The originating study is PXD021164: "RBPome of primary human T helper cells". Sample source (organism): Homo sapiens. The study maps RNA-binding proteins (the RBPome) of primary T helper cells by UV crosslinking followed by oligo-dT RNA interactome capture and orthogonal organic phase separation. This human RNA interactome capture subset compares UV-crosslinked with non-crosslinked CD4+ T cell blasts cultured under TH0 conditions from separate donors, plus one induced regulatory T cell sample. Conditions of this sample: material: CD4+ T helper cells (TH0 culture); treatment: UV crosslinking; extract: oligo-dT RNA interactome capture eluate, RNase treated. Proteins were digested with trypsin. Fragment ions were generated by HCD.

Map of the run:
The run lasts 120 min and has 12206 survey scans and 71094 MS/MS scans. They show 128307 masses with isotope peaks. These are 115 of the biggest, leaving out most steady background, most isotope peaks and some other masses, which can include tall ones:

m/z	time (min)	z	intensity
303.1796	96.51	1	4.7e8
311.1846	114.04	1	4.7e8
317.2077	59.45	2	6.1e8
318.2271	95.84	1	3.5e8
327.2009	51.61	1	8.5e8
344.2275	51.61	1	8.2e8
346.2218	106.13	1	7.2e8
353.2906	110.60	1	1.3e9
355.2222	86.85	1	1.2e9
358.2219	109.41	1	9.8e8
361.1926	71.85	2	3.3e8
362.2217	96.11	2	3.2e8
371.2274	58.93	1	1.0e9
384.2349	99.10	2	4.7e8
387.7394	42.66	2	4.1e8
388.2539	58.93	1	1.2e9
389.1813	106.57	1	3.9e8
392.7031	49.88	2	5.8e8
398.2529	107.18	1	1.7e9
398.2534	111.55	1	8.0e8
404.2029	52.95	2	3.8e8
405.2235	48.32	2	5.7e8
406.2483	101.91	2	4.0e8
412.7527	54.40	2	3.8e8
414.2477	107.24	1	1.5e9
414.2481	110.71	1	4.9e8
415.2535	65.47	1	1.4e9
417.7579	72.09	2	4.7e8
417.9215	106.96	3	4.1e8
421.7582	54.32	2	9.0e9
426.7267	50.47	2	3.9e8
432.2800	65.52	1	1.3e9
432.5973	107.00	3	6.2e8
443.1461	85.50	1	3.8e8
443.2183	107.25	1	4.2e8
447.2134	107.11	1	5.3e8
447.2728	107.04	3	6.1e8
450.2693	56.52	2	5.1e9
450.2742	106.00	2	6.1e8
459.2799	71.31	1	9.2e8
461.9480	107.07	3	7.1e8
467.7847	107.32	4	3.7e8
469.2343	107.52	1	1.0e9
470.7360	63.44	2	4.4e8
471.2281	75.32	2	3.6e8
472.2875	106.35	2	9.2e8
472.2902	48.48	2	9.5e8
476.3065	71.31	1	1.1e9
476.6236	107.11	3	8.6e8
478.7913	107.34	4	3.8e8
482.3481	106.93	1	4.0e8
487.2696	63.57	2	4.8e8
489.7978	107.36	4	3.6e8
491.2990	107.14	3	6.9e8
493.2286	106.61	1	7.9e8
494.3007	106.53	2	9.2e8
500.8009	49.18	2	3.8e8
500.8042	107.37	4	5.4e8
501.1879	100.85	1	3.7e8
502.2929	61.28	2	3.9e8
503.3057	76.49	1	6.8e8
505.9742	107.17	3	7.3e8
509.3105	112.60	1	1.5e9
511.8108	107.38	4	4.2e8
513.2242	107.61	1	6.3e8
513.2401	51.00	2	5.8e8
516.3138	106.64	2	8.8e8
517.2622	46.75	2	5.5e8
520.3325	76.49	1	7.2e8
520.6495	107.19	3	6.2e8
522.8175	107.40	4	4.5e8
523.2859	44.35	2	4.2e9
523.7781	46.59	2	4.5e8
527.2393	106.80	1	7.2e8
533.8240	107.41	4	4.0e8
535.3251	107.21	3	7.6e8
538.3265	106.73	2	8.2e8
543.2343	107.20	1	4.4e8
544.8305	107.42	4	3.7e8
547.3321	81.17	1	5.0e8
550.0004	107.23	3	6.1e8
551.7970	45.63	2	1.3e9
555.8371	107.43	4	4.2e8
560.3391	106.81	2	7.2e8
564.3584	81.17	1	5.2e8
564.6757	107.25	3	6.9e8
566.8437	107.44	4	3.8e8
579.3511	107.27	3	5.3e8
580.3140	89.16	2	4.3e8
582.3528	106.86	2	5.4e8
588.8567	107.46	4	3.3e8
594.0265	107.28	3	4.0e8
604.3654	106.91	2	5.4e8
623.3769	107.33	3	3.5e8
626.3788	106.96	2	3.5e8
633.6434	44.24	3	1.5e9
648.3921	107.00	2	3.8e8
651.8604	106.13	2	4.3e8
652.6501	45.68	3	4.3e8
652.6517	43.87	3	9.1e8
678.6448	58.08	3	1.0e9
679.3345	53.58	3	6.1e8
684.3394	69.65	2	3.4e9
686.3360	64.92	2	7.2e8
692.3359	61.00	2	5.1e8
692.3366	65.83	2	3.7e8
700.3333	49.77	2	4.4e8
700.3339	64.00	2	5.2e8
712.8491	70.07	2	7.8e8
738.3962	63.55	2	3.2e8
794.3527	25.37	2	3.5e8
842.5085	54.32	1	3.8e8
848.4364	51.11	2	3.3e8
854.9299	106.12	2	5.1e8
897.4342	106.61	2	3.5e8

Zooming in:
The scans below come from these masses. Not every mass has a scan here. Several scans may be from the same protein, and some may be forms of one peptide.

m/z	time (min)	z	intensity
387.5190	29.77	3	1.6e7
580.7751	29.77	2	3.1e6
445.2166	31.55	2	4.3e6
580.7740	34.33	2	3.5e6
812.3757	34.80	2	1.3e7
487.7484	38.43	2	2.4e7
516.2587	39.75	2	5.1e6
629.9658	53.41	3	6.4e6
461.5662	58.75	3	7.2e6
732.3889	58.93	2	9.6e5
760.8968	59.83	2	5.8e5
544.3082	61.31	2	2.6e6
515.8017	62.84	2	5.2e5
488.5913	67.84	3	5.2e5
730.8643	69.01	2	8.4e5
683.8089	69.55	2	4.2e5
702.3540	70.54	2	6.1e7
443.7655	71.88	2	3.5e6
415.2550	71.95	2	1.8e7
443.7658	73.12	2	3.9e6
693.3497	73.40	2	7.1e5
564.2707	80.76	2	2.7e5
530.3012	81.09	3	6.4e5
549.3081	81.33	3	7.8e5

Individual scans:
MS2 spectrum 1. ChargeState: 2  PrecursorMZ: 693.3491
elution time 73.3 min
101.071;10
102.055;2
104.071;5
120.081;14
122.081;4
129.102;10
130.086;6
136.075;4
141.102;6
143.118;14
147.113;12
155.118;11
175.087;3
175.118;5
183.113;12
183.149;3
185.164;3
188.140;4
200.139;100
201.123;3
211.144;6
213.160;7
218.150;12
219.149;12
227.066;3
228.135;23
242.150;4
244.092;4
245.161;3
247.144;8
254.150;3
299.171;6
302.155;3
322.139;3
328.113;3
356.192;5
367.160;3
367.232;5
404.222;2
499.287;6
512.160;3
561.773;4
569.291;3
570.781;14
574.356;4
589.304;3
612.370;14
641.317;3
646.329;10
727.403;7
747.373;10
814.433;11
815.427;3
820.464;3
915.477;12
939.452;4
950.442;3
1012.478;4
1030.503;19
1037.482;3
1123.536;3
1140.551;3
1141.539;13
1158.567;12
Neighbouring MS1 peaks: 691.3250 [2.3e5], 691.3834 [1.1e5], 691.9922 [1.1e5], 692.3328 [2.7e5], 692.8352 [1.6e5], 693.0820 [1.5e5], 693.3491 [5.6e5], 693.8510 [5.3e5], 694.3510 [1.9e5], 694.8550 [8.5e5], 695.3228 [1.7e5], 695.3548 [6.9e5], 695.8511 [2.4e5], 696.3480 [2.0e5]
Peptide: NIQDTSDLD[-18.0106]AIAK
Confidence in the match: probable
Protein: Constitutive coactivator of PPAR-gamma-like protein 1 (FAM120A, Q9NZB2)
Peak identities: {"a2": 200.139, "b2": 228.135, "y10": 1030.503, "y6": 612.370, "y11-H2O++": 570.781, "y11-NH3": 1141.539, "y2": 218.150, "y1": 147.113, "y9": 915.477, "y11": 1158.567, "y8": 814.433, "y1-H2O": 129.102, "imm Q": 101.071, "y7": 727.403, "y1-NH3": 130.086, "y5": 499.287, "b3": 356.192, "internal QD": 244.092, "internal IQ": 242.150, "y11-H2O": 1140.551, "y2-NH3": 201.123}

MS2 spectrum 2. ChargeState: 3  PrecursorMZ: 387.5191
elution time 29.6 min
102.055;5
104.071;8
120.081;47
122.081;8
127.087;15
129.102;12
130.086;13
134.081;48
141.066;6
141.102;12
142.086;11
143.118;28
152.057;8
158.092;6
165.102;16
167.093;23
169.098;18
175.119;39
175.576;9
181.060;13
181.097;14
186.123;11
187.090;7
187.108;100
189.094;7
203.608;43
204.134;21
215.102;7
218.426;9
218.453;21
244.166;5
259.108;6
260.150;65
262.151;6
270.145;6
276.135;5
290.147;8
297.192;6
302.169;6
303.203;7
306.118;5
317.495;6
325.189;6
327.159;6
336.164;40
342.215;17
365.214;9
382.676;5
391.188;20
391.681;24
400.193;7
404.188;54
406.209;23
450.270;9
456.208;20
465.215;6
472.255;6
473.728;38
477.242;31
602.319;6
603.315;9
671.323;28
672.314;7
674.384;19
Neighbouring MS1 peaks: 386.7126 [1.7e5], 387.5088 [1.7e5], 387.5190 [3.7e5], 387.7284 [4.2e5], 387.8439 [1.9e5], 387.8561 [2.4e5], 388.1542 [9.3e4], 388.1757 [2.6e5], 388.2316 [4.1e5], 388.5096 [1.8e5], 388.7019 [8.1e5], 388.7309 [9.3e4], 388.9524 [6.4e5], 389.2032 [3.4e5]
Peptide: DVFQH[+57.0215]SQSR
Confidence in the match: probable
Protein: Constitutive coactivator of PPAR-gamma-like protein 1 (FAM120A, Q9NZB2)
Peak identities: {"a2": 187.108, "imm F": 120.081, "y5++": 336.164, "y1": 175.119, "y7++": 473.728, "y4": 477.242, "y5": 671.323, "y6-NH3++": 391.681, "y6-H2O++": 391.188, "y6++": 400.193, "b2": 215.102, "y1-NH3": 158.092, "y2": 262.151, "y7-NH3++": 465.215, "y5-H2O++": 327.159}

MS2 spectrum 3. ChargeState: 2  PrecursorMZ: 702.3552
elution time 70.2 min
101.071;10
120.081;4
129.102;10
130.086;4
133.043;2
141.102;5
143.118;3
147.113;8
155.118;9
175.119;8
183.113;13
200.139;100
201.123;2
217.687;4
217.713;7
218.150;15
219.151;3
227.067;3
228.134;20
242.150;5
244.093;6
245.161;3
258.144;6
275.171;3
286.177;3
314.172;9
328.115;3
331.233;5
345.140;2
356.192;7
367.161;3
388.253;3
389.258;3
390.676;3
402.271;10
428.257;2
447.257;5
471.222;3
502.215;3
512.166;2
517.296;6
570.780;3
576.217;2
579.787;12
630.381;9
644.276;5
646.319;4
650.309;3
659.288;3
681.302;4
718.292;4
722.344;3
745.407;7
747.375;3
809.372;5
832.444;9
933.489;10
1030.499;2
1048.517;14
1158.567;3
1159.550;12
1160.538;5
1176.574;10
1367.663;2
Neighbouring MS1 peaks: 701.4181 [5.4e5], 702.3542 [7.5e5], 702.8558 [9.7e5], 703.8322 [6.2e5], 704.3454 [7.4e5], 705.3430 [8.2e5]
Compared with scan 1, the neutral mass is about 18.01 Da heavier. Recurring here: scan 1's b2, b3, y1 and y2. Moved by the same mass: that scan's y5 to 517.296, y6 to 630.381, y7 to 745.407, y8 to 832.444, y9 to 933.489.
Peptide: NIQDTSDLDAIAK
Confidence in the match: secure
Protein: Constitutive coactivator of PPAR-gamma-like protein 1 (FAM120A, Q9NZB2)
Peak identities: {"a2": 200.139, "b2": 228.134, "y2": 218.150, "y10": 1048.517, "y11-H2O++": 579.787, "y11-NH3": 1159.550, "y1-H2O": 129.102, "y4": 402.271, "y11": 1176.574, "y9": 933.489, "imm Q": 101.071, "y8": 832.444, "y6": 630.381, "y1": 147.113, "b3": 356.192, "y7": 745.407, "y5": 517.296, "internal QD": 244.093, "y3": 331.233, "internal IQ": 242.150, "y1-NH3": 130.086, "b4": 471.222, "y11-H2O": 1158.567, "y2 iso1": 219.151, "y10-H2O": 1030.499, "internal QDT": 345.140, "y2-NH3": 201.123}

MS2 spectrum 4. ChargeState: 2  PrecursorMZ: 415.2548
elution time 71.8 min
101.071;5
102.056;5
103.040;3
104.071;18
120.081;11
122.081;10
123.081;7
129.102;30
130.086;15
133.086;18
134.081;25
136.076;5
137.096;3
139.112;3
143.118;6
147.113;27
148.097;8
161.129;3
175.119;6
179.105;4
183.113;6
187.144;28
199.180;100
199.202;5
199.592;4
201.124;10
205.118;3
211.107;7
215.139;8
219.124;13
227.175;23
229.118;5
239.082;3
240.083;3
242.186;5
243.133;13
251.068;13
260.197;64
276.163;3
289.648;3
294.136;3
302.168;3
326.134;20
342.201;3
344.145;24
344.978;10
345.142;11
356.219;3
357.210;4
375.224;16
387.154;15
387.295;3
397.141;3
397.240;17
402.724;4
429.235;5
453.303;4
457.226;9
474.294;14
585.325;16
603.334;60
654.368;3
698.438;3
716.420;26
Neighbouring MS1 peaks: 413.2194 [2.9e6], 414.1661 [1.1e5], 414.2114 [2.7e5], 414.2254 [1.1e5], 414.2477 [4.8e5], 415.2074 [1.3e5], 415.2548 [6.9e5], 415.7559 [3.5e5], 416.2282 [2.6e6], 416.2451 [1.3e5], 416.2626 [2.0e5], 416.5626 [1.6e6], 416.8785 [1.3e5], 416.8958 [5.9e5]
Peptide: LLEVDLK
Confidence in the match: uncertain
Could also be: ILEVDLK [outside chance]
I/L variants: identical fragment masses.
Protein: Serine/arginine-rich splicing factor 6 (SRSF6, Q13247) (or a close relative)
Peak identities under the best match: {"a2": 199.180, "y2": 260.197, "y5": 603.334, "y1-H2O": 129.102, "y1": 147.113, "y6": 716.420, "internal EVD": 344.145, "b2": 227.175, "internal EVD-H2O": 326.134, "y3": 375.224, "y5-H2O": 585.325, "y1-NH3": 130.086, "y4": 474.294, "internal LE": 243.133, "internal EV-CO": 201.124, "internal LEVD": 457.226, "internal LE-CO": 215.139, "internal EV-H2O": 211.107, "internal EV": 229.118, "y2-H2O": 242.186, "imm E": 102.056, "y3-H2O": 357.210, "b3": 356.219, "internal LEV": 342.201, "y5++": 302.168}

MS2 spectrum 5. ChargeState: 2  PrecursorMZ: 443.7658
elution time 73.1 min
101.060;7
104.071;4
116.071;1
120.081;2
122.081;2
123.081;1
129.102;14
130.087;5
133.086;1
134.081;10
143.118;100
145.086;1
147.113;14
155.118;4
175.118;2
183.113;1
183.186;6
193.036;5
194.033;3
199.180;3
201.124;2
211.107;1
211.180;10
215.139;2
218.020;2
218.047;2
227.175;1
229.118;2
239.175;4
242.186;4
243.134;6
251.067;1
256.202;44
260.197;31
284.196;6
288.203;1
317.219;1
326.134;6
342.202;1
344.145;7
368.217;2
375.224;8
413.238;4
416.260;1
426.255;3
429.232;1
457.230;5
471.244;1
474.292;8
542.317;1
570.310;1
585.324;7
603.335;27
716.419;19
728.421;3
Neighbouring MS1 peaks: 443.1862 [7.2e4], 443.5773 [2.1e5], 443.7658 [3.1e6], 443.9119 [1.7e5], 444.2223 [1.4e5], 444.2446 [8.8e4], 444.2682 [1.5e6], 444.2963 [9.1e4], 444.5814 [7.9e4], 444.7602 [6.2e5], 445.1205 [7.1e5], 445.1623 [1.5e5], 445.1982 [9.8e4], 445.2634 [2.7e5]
Peptide: [+57.0215]-ILEVDLK
Confidence in the match: uncertain
Could also be: [+57.0215]-LLEVDLK [uncertain]
I/L variants: identical fragment masses.
Protein: Serine/arginine-rich splicing factor 6 (SRSF6, Q13247) (or a close relative)
Peak identities under the best match: {"a1": 143.118, "a2": 256.202, "y2": 260.197, "y5": 603.335, "y6": 716.419, "y1": 147.113, "y1-H2O": 129.102, "y4": 474.292, "y3": 375.224, "internal EVD": 344.145, "y5-H2O": 585.324, "internal LE": 243.134, "b2": 284.196, "internal EVD-H2O": 326.134, "internal LEVD": 457.230, "y1-NH3": 130.087, "y2-H2O": 242.186, "b3": 413.238, "internal EV-CO": 201.124, "internal LE-CO": 215.139, "internal EV": 229.118, "internal EV-H2O": 211.107, "internal LEV": 342.202}

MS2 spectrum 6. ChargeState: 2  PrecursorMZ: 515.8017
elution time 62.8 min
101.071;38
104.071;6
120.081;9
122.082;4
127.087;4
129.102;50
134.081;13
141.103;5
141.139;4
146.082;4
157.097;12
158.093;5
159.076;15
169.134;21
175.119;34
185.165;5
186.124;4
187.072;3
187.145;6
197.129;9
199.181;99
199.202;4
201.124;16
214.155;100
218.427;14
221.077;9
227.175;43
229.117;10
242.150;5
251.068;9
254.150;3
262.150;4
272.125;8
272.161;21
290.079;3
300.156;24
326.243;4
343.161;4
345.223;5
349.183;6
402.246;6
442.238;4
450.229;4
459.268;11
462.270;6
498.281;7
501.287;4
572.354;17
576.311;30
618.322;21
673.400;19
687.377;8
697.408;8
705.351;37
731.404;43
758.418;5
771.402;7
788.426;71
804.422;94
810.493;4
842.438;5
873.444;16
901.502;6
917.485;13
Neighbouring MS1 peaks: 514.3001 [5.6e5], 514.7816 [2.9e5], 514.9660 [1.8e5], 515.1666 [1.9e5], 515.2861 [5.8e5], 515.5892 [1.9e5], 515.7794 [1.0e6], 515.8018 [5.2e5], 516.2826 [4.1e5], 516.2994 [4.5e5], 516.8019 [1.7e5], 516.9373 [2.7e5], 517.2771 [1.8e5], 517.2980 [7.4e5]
Peptide: LIVENLSSR
Confidence in the match: probable
Protein: Serine/arginine-rich splicing factor 6 (SRSF6, Q13247) (or a close relative)
Peak identities: {"a2": 199.181, "y7": 804.422, "b2": 227.175, "y6": 705.351, "y1": 175.119, "y5": 576.311, "y3": 349.183, "y4": 462.270, "y1-NH3": 158.093, "internal VEN": 343.161, "b3": 326.243, "y2": 262.150}

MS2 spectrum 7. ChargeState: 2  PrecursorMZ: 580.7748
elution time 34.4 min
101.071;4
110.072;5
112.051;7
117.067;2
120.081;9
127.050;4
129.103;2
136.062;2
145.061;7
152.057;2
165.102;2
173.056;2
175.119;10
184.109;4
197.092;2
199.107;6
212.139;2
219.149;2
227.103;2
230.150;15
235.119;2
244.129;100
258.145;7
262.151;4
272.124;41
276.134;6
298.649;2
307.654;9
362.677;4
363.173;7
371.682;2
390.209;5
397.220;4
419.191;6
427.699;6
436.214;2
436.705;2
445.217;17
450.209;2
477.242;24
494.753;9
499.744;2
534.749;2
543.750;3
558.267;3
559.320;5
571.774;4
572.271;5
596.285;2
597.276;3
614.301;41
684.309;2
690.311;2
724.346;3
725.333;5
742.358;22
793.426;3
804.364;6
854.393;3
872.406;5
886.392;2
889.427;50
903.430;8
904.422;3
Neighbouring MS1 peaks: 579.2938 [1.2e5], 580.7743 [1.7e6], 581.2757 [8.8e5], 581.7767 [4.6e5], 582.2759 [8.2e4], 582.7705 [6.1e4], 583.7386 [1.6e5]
The same neutral mass as scan 2, in a different charge state, but 5 min later. A modification may sit on another residue here, which would move the fragments between the two sites. The peaks in common include that scan's y1, y2 and y4.
Peptide: [+57.0215]-DVFQHSQSR
Confidence in the match: favoured
Could also be: D[+57.0215]VFQHSQSR [outside chance]
Too few site-determining ions to place the modification firmly.
Protein: Constitutive coactivator of PPAR-gamma-like protein 1 (FAM120A, Q9NZB2)
Peak identities under the best match: {"a2": 244.129, "y7": 889.427, "b2": 272.124, "y5": 614.301, "y4": 477.242, "y6": 742.358, "y7++": 445.217, "y1": 175.119, "y8++": 494.753, "imm F": 120.081, "y5++": 307.654, "y6-NH3++": 363.173, "a1": 145.061, "internal FQ": 276.134, "b3": 419.191, "y6-NH3": 725.333, "p-H2O++ iso1": 572.271, "y7-NH3": 872.406, "y3": 390.209, "imm H": 110.072, "y2": 262.151, "y6-H2O++": 362.677, "p-H2O++": 571.774, "imm Q": 101.071, "y5-NH3": 597.276, "y6-H2O": 724.346, "y7-H2O++": 436.214, "y5-H2O++": 298.649, "y6++": 371.682, "y5-H2O": 596.285, "y7-NH3++": 436.705, "b1": 173.056, "b5": 684.309}

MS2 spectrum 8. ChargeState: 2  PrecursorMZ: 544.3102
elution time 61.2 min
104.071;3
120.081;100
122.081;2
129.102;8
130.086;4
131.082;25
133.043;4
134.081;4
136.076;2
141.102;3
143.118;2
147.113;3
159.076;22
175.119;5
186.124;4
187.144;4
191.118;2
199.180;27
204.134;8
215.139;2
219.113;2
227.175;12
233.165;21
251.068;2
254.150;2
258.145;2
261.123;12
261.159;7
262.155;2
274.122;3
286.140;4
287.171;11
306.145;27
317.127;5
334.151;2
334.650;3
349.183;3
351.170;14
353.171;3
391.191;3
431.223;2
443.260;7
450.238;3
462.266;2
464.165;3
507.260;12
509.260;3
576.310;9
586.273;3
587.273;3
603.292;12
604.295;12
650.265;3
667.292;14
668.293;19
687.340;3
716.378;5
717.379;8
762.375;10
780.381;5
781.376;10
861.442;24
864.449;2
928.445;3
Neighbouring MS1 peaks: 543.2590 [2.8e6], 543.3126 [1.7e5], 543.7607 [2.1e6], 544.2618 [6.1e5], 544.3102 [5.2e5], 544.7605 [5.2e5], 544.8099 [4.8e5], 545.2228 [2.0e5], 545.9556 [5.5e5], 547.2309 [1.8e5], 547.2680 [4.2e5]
Compared with scan 6, this peptide measures about 57.02 Da heavier. Shared peaks include scan 6's b2, y1, y3, y4 and y5. Shifted by that mass: that scan's y6 to 762.375, y7 to 861.442.
Peptide: LIVE[+57.0215]NLSSR
Confidence in the match: probable
Protein: Serine/arginine-rich splicing factor 6 (SRSF6, Q13247) (or a close relative)
Peak identities: {"a2": 199.180, "y7": 861.442, "b2": 227.175, "y6": 762.375, "y5": 576.310, "y1": 175.119, "y3": 349.183, "y7++": 431.223, "y4": 462.266}

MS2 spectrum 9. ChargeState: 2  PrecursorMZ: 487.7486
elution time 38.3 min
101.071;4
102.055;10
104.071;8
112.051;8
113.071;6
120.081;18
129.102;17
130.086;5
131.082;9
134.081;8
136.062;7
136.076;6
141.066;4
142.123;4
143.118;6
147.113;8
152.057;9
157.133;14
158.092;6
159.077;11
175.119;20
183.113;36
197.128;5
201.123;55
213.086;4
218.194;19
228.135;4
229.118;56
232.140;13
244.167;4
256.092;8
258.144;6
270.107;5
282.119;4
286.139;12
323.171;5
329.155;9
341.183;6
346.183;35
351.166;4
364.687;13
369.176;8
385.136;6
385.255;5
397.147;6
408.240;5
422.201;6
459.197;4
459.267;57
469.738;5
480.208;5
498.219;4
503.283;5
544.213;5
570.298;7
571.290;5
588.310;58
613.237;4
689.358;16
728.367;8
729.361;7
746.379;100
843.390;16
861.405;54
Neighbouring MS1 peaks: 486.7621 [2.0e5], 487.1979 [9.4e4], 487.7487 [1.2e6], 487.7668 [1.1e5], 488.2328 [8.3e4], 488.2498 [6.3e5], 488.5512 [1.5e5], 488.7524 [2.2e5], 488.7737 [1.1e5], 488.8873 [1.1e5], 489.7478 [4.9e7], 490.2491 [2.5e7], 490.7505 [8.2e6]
Peptide: LDGTEINGR
Confidence in the match: secure
Protein: Serine/arginine-rich splicing factor 6 (SRSF6, Q13247)
Peak identities: {"y7": 746.379, "y5": 588.310, "y4": 459.267, "b2": 229.118, "a2": 201.123, "y8": 861.405, "y3": 346.183, "y1": 175.119, "y6": 689.358, "y8-H2O": 843.390, "y2": 232.140, "y7-H2O++": 364.687, "b3": 286.139, "internal GT": 159.077, "imm E": 102.055, "y3-NH3": 329.155, "internal GT-CO": 131.082, "b4-H2O": 369.176, "y7-H2O": 728.367, "y5-H2O": 570.298, "y1-NH3": 158.092, "a3": 258.144, "y8-H2O++": 422.201, "internal GT-H2O": 141.066, "b5-H2O": 498.219, "internal IN": 228.135}

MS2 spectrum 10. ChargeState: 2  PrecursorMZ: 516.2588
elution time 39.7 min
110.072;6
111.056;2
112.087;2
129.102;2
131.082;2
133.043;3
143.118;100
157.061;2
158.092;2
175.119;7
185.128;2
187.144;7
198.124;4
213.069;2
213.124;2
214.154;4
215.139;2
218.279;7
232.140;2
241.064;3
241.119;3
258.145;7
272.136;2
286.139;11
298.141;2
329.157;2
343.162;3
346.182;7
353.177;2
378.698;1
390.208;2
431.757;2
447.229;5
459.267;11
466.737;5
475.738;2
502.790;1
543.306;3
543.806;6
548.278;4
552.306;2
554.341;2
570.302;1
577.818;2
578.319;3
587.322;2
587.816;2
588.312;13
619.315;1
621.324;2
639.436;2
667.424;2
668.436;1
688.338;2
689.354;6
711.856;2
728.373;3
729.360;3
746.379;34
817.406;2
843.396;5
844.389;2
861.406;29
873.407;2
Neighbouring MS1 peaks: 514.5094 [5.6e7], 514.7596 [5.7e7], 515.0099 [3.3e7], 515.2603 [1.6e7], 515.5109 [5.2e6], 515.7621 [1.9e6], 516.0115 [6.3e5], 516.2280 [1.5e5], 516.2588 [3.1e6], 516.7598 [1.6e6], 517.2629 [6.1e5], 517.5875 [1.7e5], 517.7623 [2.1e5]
Against scan 9, the neutral mass is about 57.02 Da heavier. Recurring here: scan 9's y1, y2, y3, y4, y5, y6, y7 and y8. Moved by the same mass: scan 9's b2 to 286.139, b3 to 343.162.
Peptide: [+57.0215]-LDGTEINGR
Confidence in the match: favoured
Protein: Serine/arginine-rich splicing factor 6 (SRSF6, Q13247), if the peptide is right
Peak identities: {"a1": 143.118, "y7": 746.379, "y8": 861.406, "y5": 588.312, "y4": 459.267, "b2": 286.139, "y1": 175.119, "a2": 258.145, "y3": 346.182, "y6": 689.354, "y8-H2O": 843.396, "b3": 343.162, "y7-H2O": 728.373, "y3-NH3": 329.157, "imm R-NH3": 112.087, "y2": 232.140, "y1-NH3": 158.092, "y5-H2O": 570.302}

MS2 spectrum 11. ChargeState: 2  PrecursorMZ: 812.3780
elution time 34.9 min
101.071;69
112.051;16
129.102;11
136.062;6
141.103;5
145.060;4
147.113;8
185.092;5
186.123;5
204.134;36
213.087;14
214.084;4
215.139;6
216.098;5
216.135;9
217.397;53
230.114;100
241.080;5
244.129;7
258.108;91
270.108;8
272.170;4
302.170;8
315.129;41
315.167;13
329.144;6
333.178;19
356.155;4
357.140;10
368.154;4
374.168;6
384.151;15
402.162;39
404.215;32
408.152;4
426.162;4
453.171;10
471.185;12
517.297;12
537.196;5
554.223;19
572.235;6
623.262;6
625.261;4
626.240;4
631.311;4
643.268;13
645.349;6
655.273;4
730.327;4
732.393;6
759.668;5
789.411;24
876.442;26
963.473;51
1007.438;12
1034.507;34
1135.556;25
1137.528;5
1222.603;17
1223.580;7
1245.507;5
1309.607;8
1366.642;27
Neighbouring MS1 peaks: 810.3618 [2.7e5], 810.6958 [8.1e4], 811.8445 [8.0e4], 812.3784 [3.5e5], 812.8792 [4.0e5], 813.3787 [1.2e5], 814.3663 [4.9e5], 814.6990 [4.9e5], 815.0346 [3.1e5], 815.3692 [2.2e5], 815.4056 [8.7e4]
Peptide: [+57.0215]-AEGSSTASSGSQLAEGK
Confidence in the match: uncertain
Could also be: AE[+57.0215]GSSTASSGSQLAEGK [outside chance]
Too few site-determining ions to place the modification firmly.
Protein: Constitutive coactivator of PPAR-gamma-like protein 1 (FAM120A, Q9NZB2), if the peptide is right
Peak identities under the best match: {"a2": 230.114, "b2": 258.108, "a1": 101.071, "y10": 963.473, "b3": 315.129, "b4": 402.162, "y2": 204.134, "y11": 1034.507, "y4": 404.215, "y15": 1366.642, "y9": 876.442, "y12": 1135.556, "y8": 789.411, "y3": 333.178, "y13": 1222.603, "b4-H2O": 384.151, "y3-H2O": 315.167, "b7-H2O": 643.268, "y5": 517.297, "b5-H2O": 471.185, "y1-H2O": 129.102, "y1": 147.113, "a4": 374.168, "b6-H2O": 572.235, "y6": 645.349, "y7": 732.393, "y2-H2O": 186.123, "internal SQ": 216.098, "internal GS": 145.060}

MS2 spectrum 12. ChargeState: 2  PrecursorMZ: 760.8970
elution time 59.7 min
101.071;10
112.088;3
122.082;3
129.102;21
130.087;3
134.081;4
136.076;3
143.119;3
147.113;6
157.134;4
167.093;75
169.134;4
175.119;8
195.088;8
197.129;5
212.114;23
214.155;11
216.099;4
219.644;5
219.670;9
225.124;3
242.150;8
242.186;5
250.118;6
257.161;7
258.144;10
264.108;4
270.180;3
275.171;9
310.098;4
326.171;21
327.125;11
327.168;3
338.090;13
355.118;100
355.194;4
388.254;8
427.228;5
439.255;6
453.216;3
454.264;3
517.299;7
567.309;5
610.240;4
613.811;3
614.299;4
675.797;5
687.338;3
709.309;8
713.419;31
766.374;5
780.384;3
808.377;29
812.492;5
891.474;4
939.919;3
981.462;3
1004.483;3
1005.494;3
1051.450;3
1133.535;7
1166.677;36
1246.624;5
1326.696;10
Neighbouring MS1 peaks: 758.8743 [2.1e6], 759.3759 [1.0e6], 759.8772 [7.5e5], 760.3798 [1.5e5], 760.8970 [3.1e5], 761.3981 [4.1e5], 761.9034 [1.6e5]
Peptide: H[+57.0215]C[+57.0215]PSAVVPVELQK
Confidence in the match: favoured
Could also be: [+57.0215]-HC[+57.0215]PSAVVPVELQK [outside chance]
Too few site-determining ions to place the modification firmly.
Protein: Constitutive coactivator of PPAR-gamma-like protein 1 (FAM120A, Q9NZB2)
Peak identities under the best match: {"b2": 355.118, "a1": 167.093, "y11": 1166.677, "y6": 713.419, "b7": 808.377, "y1-H2O": 129.102, "internal PVE": 326.171, "a2": 327.125, "internal LQ-CO": 214.155, "imm Q": 101.071, "y2-NH3": 258.144, "y12": 1326.696, "y2": 275.171, "y3": 388.254, "b6": 709.309, "internal LQ": 242.150, "y2-H2O": 257.161, "b10": 1133.535, "y4": 517.299, "y1": 147.113, "internal PVEL": 439.255, "internal VP": 197.129, "b11": 1246.624, "internal PVELQ": 567.309, "y7": 812.492, "b5": 610.240, "internal VP-CO": 169.134, "b8++": 453.216, "y1-NH3": 130.087, "internal AVV": 270.180, "internal PSAVV": 454.264, "a7": 780.384}

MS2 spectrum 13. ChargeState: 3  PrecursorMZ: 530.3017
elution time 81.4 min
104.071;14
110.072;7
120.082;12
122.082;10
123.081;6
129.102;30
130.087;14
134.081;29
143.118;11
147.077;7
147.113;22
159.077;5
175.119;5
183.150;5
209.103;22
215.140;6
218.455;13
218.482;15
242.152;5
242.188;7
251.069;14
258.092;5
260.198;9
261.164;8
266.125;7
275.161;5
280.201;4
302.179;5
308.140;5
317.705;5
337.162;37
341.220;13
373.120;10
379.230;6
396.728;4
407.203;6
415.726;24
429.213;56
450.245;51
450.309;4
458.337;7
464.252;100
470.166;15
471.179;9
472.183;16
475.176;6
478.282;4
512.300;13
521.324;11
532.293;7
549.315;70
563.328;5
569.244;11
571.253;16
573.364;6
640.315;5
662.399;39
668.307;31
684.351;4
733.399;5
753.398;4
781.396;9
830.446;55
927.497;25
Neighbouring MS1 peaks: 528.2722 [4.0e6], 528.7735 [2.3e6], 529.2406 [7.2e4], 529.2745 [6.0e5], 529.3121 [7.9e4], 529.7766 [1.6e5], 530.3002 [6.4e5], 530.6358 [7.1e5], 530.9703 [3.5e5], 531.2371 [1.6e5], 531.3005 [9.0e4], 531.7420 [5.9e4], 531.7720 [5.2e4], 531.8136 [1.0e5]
Peptide: AHQLVLPPC[+57.0215]DVVIK
Confidence in the match: secure
Protein: Constitutive coactivator of PPAR-gamma-like protein 1 (FAM120A, Q9NZB2) (or a close relative)
Peak identities: {"y8++": 464.252, "b5": 549.315, "y7": 830.446, "b4": 450.245, "b6": 662.399, "b3": 337.162, "internal PPC[+57.0215]DVV": 668.307, "y1-H2O": 129.102, "y8": 927.497, "y7++": 415.726, "b2": 209.103, "y1": 147.113, "internal PC[+57.0215]DVV": 571.253, "internal PC[+57.0215]DV": 472.183, "y1-NH3": 130.087, "internal QLV": 341.220, "internal PC[+57.0215]D": 373.120, "y2": 260.198, "y2-H2O": 242.188, "internal HQ": 266.125, "imm H": 110.072, "y4": 458.337, "b5-NH3": 532.293, "y5": 573.364, "y6": 733.399, "internal PC[+57.0215]": 258.092, "b5++": 275.161, "internal QL": 242.152}

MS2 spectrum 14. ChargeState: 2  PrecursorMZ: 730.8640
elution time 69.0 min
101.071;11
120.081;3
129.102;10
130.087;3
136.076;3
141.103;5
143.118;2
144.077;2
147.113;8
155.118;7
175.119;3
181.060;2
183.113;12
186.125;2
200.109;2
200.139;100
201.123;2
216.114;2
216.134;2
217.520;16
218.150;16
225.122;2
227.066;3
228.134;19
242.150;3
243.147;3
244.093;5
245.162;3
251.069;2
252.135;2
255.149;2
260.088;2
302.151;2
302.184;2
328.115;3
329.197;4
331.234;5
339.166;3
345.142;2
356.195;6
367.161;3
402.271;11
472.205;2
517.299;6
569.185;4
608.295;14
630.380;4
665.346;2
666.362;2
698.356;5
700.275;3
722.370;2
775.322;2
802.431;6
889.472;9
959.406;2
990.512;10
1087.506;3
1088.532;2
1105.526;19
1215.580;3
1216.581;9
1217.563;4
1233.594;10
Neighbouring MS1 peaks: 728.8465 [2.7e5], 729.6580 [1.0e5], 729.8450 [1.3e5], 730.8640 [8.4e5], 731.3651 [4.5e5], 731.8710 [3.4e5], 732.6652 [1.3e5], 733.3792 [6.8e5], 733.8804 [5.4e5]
Against scan 3, this peptide measures about 57.02 Da heavier. Shared peaks include scan 3's b2, b3, y1, y2, y3, y4, y5 and y6. Moved by the same mass: that scan's y7 to 802.431, y8 to 889.472, y9 to 990.512, y10 to 1105.526, y11 to 1233.594.
Peptide: NIQDTSD[+57.0215]LDAIAK
Confidence in the match: probable
Protein: Constitutive coactivator of PPAR-gamma-like protein 1 (FAM120A, Q9NZB2)
Peak identities: {"a2": 200.139, "b2": 228.134, "y10": 1105.526, "y2": 218.150, "y11-H2O++": 608.295, "imm Q": 101.071, "y4": 402.271, "y11": 1233.594, "y1-H2O": 129.102, "y9": 990.512, "y8": 889.472, "y11-NH3": 1216.581, "y1": 147.113, "y5": 517.299, "y7": 802.431, "b3": 356.195, "internal QD": 244.093, "y3": 331.234, "y6": 630.380, "y1-NH3": 130.087, "b3-NH3": 339.166, "internal IQ": 242.150, "y11-H2O": 1215.580, "internal D[+57.0215]LDA": 472.205, "internal SD[+57.0215]": 260.088, "internal QDT": 345.142, "y2-NH3": 201.123}

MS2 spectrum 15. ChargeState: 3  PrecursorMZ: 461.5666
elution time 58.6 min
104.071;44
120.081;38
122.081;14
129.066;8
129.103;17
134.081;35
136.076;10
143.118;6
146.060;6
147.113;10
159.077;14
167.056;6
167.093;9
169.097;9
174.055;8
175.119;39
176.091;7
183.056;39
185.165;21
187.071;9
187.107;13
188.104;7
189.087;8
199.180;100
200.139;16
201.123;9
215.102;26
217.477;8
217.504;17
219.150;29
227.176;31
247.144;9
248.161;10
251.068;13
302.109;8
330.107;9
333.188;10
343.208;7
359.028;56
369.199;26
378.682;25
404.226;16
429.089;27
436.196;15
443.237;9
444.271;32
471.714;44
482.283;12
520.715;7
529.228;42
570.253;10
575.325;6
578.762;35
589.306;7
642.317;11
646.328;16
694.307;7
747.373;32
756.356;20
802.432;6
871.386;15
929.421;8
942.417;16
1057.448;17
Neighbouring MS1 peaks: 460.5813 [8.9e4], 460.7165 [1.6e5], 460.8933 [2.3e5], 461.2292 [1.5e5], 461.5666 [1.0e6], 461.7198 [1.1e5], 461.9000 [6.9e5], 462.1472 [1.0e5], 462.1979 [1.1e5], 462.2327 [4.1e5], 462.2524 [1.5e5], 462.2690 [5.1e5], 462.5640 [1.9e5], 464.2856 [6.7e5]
Peptide: LLVDADNC[+57.0215]LH[+57.0215]R
Confidence in the match: probable
Protein: Constitutive coactivator of PPAR-gamma-like protein 1 (FAM120A, Q9NZB2)
Peak identities: {"a2": 199.180, "y7++": 471.714, "y8++": 529.228, "y1": 175.119, "y9++": 578.762, "b2": 227.176, "y2": 369.199, "y5++": 378.682, "y5": 756.356, "y8": 1057.448, "y7": 942.417, "y6++": 436.196, "y6": 871.386, "y3": 482.283, "y4": 642.317, "y9-NH3++": 570.253, "y8-NH3++": 520.715}

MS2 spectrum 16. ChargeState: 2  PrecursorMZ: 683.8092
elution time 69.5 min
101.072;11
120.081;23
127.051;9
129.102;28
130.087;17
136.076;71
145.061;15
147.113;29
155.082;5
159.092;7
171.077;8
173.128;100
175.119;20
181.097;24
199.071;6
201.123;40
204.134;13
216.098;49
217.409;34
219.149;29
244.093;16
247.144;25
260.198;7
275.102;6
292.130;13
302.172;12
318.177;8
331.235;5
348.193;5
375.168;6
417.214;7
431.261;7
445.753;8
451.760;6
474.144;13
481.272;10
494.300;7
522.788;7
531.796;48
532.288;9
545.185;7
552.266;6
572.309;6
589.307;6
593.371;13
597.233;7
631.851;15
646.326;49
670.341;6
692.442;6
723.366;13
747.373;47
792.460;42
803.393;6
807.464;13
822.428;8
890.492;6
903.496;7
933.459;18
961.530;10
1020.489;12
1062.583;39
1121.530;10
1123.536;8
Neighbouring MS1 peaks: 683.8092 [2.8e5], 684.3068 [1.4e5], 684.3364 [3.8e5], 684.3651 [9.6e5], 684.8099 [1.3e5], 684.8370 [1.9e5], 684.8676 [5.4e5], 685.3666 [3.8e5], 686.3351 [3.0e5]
Peptide: [+57.0215]-DADDAVYELNGK
Confidence in the match: uncertain
Could also be: D[+57.0215]ADDAVYELNGK [outside chance]
Too few site-determining ions to place the modification firmly.
Protein: Serine/arginine-rich splicing factor 6 (SRSF6, Q13247) (or a close relative), if the peptide is right
Peak identities under the best match: {"imm Y": 136.076, "a2": 216.098, "y1": 147.113, "y1-H2O": 129.102, "y1-NH3": 130.087, "b2": 244.093, "a1": 145.061, "y2": 204.134, "b4": 474.144, "y6": 723.366, "y10": 1123.536, "y3": 318.177, "y7": 822.428, "b5": 545.185, "y4": 431.261}

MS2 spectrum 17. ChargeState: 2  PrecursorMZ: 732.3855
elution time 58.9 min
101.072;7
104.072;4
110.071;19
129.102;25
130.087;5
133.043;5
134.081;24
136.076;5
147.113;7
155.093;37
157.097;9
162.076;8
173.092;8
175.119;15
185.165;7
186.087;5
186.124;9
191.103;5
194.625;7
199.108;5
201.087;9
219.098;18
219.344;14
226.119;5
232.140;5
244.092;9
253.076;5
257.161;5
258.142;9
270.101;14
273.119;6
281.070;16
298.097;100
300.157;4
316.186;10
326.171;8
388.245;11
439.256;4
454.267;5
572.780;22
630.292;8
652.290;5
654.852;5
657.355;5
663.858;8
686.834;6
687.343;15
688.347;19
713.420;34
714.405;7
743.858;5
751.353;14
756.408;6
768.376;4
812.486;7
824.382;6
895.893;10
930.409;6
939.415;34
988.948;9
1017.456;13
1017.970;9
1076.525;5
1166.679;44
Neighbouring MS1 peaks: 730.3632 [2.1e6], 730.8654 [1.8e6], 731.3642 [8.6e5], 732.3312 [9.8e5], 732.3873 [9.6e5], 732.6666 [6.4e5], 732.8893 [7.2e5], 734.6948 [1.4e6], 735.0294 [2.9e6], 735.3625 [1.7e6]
Peptide: HC[+57.0215]PSAVVPVELQK
Confidence in the match: secure
Protein: Constitutive coactivator of PPAR-gamma-like protein 1 (FAM120A, Q9NZB2)
Peak identities: {"b2": 298.097, "y11": 1166.679, "y6": 713.420, "y1-H2O": 129.102, "imm H": 110.071, "b7": 751.353, "a2": 270.101, "y2-NH3": 258.142, "internal PVE": 326.171, "y12++": 663.858, "imm Q": 101.072, "y7": 812.486, "y1": 147.113, "internal PSAVV": 454.267, "y12-H2O++": 654.852, "y1-NH3": 130.087, "b6": 652.290, "y2-H2O": 257.161, "b10": 1076.525, "imm C(cam)": 133.043, "internal PVEL": 439.256}

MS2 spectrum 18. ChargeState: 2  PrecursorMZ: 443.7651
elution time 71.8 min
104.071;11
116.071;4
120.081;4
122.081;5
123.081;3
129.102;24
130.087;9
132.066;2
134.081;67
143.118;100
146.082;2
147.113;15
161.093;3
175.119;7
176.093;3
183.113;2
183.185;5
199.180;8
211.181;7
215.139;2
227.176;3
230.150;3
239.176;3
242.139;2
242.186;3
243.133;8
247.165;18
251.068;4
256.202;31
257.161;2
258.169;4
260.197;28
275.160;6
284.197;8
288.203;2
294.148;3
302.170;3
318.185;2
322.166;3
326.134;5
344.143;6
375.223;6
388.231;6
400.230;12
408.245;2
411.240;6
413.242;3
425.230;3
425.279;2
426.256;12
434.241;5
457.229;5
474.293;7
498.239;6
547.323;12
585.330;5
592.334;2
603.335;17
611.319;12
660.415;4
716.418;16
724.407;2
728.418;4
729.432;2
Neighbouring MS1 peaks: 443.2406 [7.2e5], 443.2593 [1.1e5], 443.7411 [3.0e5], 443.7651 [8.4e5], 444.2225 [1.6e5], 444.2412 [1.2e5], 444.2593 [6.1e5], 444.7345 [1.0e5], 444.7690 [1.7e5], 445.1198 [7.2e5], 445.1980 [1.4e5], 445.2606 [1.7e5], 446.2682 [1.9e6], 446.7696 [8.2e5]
Peptide: [+57.0215]-ILEVDLK
Confidence in the match: uncertain
Could also be: [+57.0215]-LLEVDLK [uncertain]
I/L variants: identical fragment masses.
Protein: Serine/arginine-rich splicing factor 6 (SRSF6, Q13247) (or a close relative)
Peak identities under the best match: {"a1": 143.118, "a2": 256.202, "y2": 260.197, "y1-H2O": 129.102, "y5": 603.335, "y6": 716.418, "y1": 147.113, "y1-NH3": 130.087, "b2": 284.197, "internal LE": 243.133, "y4": 474.293, "y3": 375.223, "internal EVD": 344.143, "internal LEVD": 457.229, "internal EVD-H2O": 326.134, "y5-H2O": 585.330, "b3": 413.242, "y2-H2O": 242.186, "y5++": 302.170, "internal LE-CO": 215.139}

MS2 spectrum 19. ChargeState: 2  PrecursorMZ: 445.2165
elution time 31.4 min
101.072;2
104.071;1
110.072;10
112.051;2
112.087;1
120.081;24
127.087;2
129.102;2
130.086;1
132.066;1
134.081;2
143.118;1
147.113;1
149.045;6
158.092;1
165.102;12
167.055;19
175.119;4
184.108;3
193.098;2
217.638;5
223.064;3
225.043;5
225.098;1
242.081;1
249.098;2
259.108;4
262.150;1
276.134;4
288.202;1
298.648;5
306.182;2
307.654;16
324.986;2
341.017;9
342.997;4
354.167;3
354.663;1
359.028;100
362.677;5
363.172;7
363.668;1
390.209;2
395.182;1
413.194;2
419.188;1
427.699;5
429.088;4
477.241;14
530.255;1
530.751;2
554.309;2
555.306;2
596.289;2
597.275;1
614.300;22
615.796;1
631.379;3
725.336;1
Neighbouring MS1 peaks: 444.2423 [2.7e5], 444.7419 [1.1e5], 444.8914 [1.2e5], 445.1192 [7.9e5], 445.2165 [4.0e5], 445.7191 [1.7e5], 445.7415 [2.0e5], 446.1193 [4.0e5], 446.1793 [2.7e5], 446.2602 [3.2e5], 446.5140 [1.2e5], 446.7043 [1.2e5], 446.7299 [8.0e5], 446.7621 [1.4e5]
Against scan 2, the neutral mass is about 271.12 Da lighter. Shared peaks include scan 2's y1, y2 and y4.
Peptide: FQHSQSR
Confidence in the match: secure
Protein: Constitutive coactivator of PPAR-gamma-like protein 1 (FAM120A, Q9NZB2)
Peak identities: {"imm F": 120.081, "y5": 614.300, "y5++": 307.654, "y4": 477.241, "imm H": 110.072, "y6-NH3++": 363.172, "y5-H2O++": 298.648, "y6-H2O++": 362.677, "y1": 175.119, "b2-NH3": 259.108, "b2": 276.134, "y3": 390.209, "imm Q": 101.072, "b3": 413.194, "y5-H2O": 596.289, "y5-NH3": 597.275, "b3-H2O": 395.182, "imm R-NH3": 112.087, "y2": 262.150, "y1-NH3": 158.092, "y6-NH3": 725.336}

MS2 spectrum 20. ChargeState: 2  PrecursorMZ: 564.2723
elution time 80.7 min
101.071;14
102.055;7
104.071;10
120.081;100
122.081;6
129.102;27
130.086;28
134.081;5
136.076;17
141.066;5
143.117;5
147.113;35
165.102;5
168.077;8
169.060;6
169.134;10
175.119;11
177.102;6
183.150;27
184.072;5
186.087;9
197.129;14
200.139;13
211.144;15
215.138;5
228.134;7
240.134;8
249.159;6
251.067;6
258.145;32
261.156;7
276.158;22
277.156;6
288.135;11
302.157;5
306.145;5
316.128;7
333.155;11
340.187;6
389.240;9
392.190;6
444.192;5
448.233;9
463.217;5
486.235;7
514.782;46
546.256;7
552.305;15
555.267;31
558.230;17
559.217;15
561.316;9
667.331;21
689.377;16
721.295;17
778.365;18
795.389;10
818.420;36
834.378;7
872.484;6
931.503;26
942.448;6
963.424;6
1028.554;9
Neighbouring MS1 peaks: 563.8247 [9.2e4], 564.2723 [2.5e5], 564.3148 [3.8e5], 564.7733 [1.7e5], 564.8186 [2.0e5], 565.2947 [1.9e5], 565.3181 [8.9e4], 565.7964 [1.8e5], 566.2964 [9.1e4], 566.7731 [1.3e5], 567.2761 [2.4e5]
Peptide: QGFQDYIEK
Confidence in the match: secure
Protein: Constitutive coactivator of PPAR-gamma-like protein 1 (FAM120A, Q9NZB2)
Peak identities: {"imm F": 120.081, "y1": 147.113, "y2-H2O": 258.145, "p-H2O++": 555.267, "y1-NH3": 130.086, "y1-H2O": 129.102, "y2": 276.158, "y5": 667.331, "y6-NH3": 778.365, "b6-H2O": 721.295, "b5-H2O": 558.230, "imm Y": 136.076, "y4": 552.305, "b5-NH3": 559.217, "a1": 101.071, "b3": 333.155, "y6": 795.389, "b2": 186.087, "y3": 389.240, "b2-H2O": 168.077, "b3-NH3": 316.128, "b7-H2O": 834.378, "imm E": 102.055, "internal YI-CO": 249.159, "b8-H2O": 963.424, "internal YI": 277.156, "b2-NH3": 169.060, "y7-NH3++": 463.217, "b4-NH3": 444.192}

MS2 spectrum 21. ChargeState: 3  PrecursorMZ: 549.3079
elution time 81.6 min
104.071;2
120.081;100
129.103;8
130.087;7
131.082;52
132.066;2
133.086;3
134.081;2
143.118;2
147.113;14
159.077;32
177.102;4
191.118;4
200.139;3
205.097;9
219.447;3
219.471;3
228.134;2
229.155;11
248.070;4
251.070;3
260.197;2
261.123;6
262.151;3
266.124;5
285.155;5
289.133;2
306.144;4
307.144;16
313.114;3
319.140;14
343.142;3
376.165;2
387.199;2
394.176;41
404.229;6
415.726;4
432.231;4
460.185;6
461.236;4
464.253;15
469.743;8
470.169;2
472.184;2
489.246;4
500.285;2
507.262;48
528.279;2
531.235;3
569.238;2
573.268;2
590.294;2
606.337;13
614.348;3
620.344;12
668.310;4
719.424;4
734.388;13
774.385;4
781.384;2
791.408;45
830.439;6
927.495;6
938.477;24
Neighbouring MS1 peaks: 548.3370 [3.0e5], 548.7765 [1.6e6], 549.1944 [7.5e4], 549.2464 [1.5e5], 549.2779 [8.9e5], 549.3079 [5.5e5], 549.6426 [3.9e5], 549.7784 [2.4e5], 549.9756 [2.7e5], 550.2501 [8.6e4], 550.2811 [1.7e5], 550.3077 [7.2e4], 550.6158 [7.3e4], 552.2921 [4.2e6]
Against scan 13, this peptide measures about 57.02 Da heavier. Shared peaks include that scan's y1, y2, y7, y7++, y8 and y8++. Shifted by that mass: that scan's b2 to 266.124, b4 to 507.262, b5 to 606.337, b6 to 719.424.
Peptide: [+57.0215]-AHQLVLPPC[+57.0215]DVVIK
Confidence in the match: favoured
Could also be: AH[+57.0215]QLVLPPC[+57.0215]DVVIK [outside chance]
Too few site-determining ions to place the modification firmly.
Protein: Constitutive coactivator of PPAR-gamma-like protein 1 (FAM120A, Q9NZB2) (or a close relative), if the peptide is right
Peak identities under the best match: {"b4": 507.262, "y8++": 464.253, "y1": 147.113, "b5": 606.337, "y1-H2O": 129.103, "y1-NH3": 130.087, "y8": 927.495, "y7": 830.439, "b2": 266.124, "internal PPC[+57.0215]DVV": 668.310, "b6": 719.424, "y7++": 415.726, "internal PPC[+57.0215]DV": 569.238, "internal PC[+57.0215]DV": 472.184, "y2": 260.197, "b9-H2O++": 528.279, "internal PPC[+57.0215]D": 470.169}

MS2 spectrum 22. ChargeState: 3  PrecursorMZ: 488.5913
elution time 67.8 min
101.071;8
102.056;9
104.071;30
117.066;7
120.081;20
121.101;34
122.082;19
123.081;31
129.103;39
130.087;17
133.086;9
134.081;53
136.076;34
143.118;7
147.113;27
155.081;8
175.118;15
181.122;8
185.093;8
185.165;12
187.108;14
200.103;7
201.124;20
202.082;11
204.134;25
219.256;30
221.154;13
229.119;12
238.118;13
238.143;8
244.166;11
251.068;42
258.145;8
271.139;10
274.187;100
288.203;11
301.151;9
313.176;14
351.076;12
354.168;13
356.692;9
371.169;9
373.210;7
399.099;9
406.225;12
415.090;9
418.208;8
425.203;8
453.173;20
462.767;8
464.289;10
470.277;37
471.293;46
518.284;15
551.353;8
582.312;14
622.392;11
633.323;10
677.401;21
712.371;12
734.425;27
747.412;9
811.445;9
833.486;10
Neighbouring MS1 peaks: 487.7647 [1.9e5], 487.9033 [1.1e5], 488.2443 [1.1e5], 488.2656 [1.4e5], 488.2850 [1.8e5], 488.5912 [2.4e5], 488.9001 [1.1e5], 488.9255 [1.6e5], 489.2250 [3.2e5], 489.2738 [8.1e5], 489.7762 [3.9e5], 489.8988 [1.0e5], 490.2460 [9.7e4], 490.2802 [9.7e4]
Peptide: [-17.0265]-QTAQQIVSHVQNK
Confidence in the match: probable
Protein: Constitutive coactivator of PPAR-gamma-like protein 1 (FAM120A, Q9NZB2)
Peak identities: {"y1-H2O": 129.103, "y1": 147.113, "y1-NH3": 130.087, "y9-NH3++": 518.284, "y10-NH3++": 582.312, "y5++": 313.176, "y7++": 406.225, "y6": 712.371, "y7": 811.445, "y6++": 356.692, "imm Q": 101.071, "y8++": 462.767, "a2": 185.093}

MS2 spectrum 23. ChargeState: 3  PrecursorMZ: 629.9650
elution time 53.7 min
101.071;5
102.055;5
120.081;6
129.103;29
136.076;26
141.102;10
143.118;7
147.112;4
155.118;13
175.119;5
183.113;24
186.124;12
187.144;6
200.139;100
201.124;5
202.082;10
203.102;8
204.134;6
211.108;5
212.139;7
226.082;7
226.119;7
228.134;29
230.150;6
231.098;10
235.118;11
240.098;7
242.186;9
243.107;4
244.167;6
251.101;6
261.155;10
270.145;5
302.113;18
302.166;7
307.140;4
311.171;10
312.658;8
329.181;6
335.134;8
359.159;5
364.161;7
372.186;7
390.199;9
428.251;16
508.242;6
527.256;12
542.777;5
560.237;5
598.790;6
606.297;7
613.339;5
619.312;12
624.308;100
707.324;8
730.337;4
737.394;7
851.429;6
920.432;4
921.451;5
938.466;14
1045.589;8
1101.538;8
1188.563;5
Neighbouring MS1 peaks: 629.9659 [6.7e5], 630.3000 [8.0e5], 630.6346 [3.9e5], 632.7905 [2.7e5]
Peptide: NLTEQNSYSNIPHE[+57.0215]GK
Confidence in the match: favoured
Protein: Constitutive coactivator of PPAR-gamma-like protein 1 (FAM120A, Q9NZB2) (or a close relative), if the peptide is right
Peak identities: {"a2": 200.139, "y5": 624.308, "b2": 228.134, "y1-H2O": 129.103, "imm Y": 136.076, "y8": 938.466, "y2-H2O": 186.124, "y4": 527.256, "internal PH": 235.118, "internal NS": 202.082, "internal TE": 231.098, "b3-H2O": 311.171, "y3": 390.199, "y5++": 312.658, "internal TE-CO": 203.102, "y9": 1101.538, "y12-NH3++": 707.324, "y5-H2O": 606.297, "y3-H2O": 372.186, "y6": 737.394, "b3": 329.181, "y2": 204.134, "y7": 851.429, "internal SY": 251.101, "imm Q": 101.071, "b2-NH3": 211.108, "y10": 1188.563, "imm E": 102.055, "y1": 147.112, "internal QN": 243.107}

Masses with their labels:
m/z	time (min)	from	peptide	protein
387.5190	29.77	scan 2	DVFQH[+57.0215]SQSR	FAM120A
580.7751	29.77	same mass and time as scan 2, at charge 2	DVFQH[+57.0215]SQSR	FAM120A
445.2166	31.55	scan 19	FQHSQSR	FAM120A
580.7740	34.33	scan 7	[+57.0215]-DVFQHSQSR (site uncertain)	FAM120A
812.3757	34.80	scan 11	[+57.0215]-AEGSSTASSGSQLAEGK (uncertain)	FAM120A, if the peptide is right
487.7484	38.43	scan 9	LDGTEINGR	SRSF6
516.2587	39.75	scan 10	[+57.0215]-LDGTEINGR (uncertain)	SRSF6, if the peptide is right
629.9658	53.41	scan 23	NLTEQNSYSNIPHE[+57.0215]GK (uncertain)	FAM120A (or a close relative), if the peptide is right
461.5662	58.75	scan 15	LLVDADNC[+57.0215]LH[+57.0215]R	FAM120A
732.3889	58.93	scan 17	HC[+57.0215]PSAVVPVELQK	FAM120A
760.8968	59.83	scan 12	H[+57.0215]C[+57.0215]PSAVVPVELQK (site uncertain)	FAM120A
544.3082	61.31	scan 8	LIVE[+57.0215]NLSSR	SRSF6 (or a close relative)
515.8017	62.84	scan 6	LIVENLSSR	SRSF6 (or a close relative)
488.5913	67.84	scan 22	[-17.0265]-QTAQQIVSHVQNK	FAM120A
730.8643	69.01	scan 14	NIQDTSD[+57.0215]LDAIAK	FAM120A
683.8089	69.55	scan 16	[+57.0215]-DADDAVYELNGK (only a guess)	SRSF6 (or a close relative), if the peptide is right
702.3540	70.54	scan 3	NIQDTSDLDAIAK	FAM120A
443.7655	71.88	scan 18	[+57.0215]-ILEVDLK (I or L uncertain)	SRSF6 (or a close relative)
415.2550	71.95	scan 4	LLEVDLK (I or L uncertain)	SRSF6 (or a close relative)
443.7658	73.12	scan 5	[+57.0215]-ILEVDLK (I or L uncertain)	SRSF6 (or a close relative)
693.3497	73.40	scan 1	NIQDTSDLD[-18.0106]AIAK	FAM120A
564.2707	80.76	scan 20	QGFQDYIEK	FAM120A
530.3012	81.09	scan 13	AHQLVLPPC[+57.0215]DVVIK	FAM120A (or a close relative)
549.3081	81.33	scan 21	[+57.0215]-AHQLVLPPC[+57.0215]DVVIK (uncertain)	FAM120A (or a close relative), if the peptide is right

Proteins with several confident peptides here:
- Scans 1, 2, 3, 7, 12, 13, 14, 15, 17, 19, 20 and 22: 8 peptides of Constitutive coactivator of PPAR-gamma-like protein 1 (FAM120A, Q9NZB2). These scans cover residues 4-25, 46-56, 117-129, 271-284 and 292-313 of its 1118 residues. 1 of the peptides could also come from a close relative. Scans 11, 21 and 23 may belong here too.
- Scans 4, 5, 6, 8, 9 and 18: 4 peptides of Serine/arginine-rich splicing factor 6 (SRSF6, Q13247). These scans cover residues 28-34, 112-120 and 166-174 of its 344 residues. 3 of the peptides could also come from a close relative. Scans 10 and 16 may belong here too.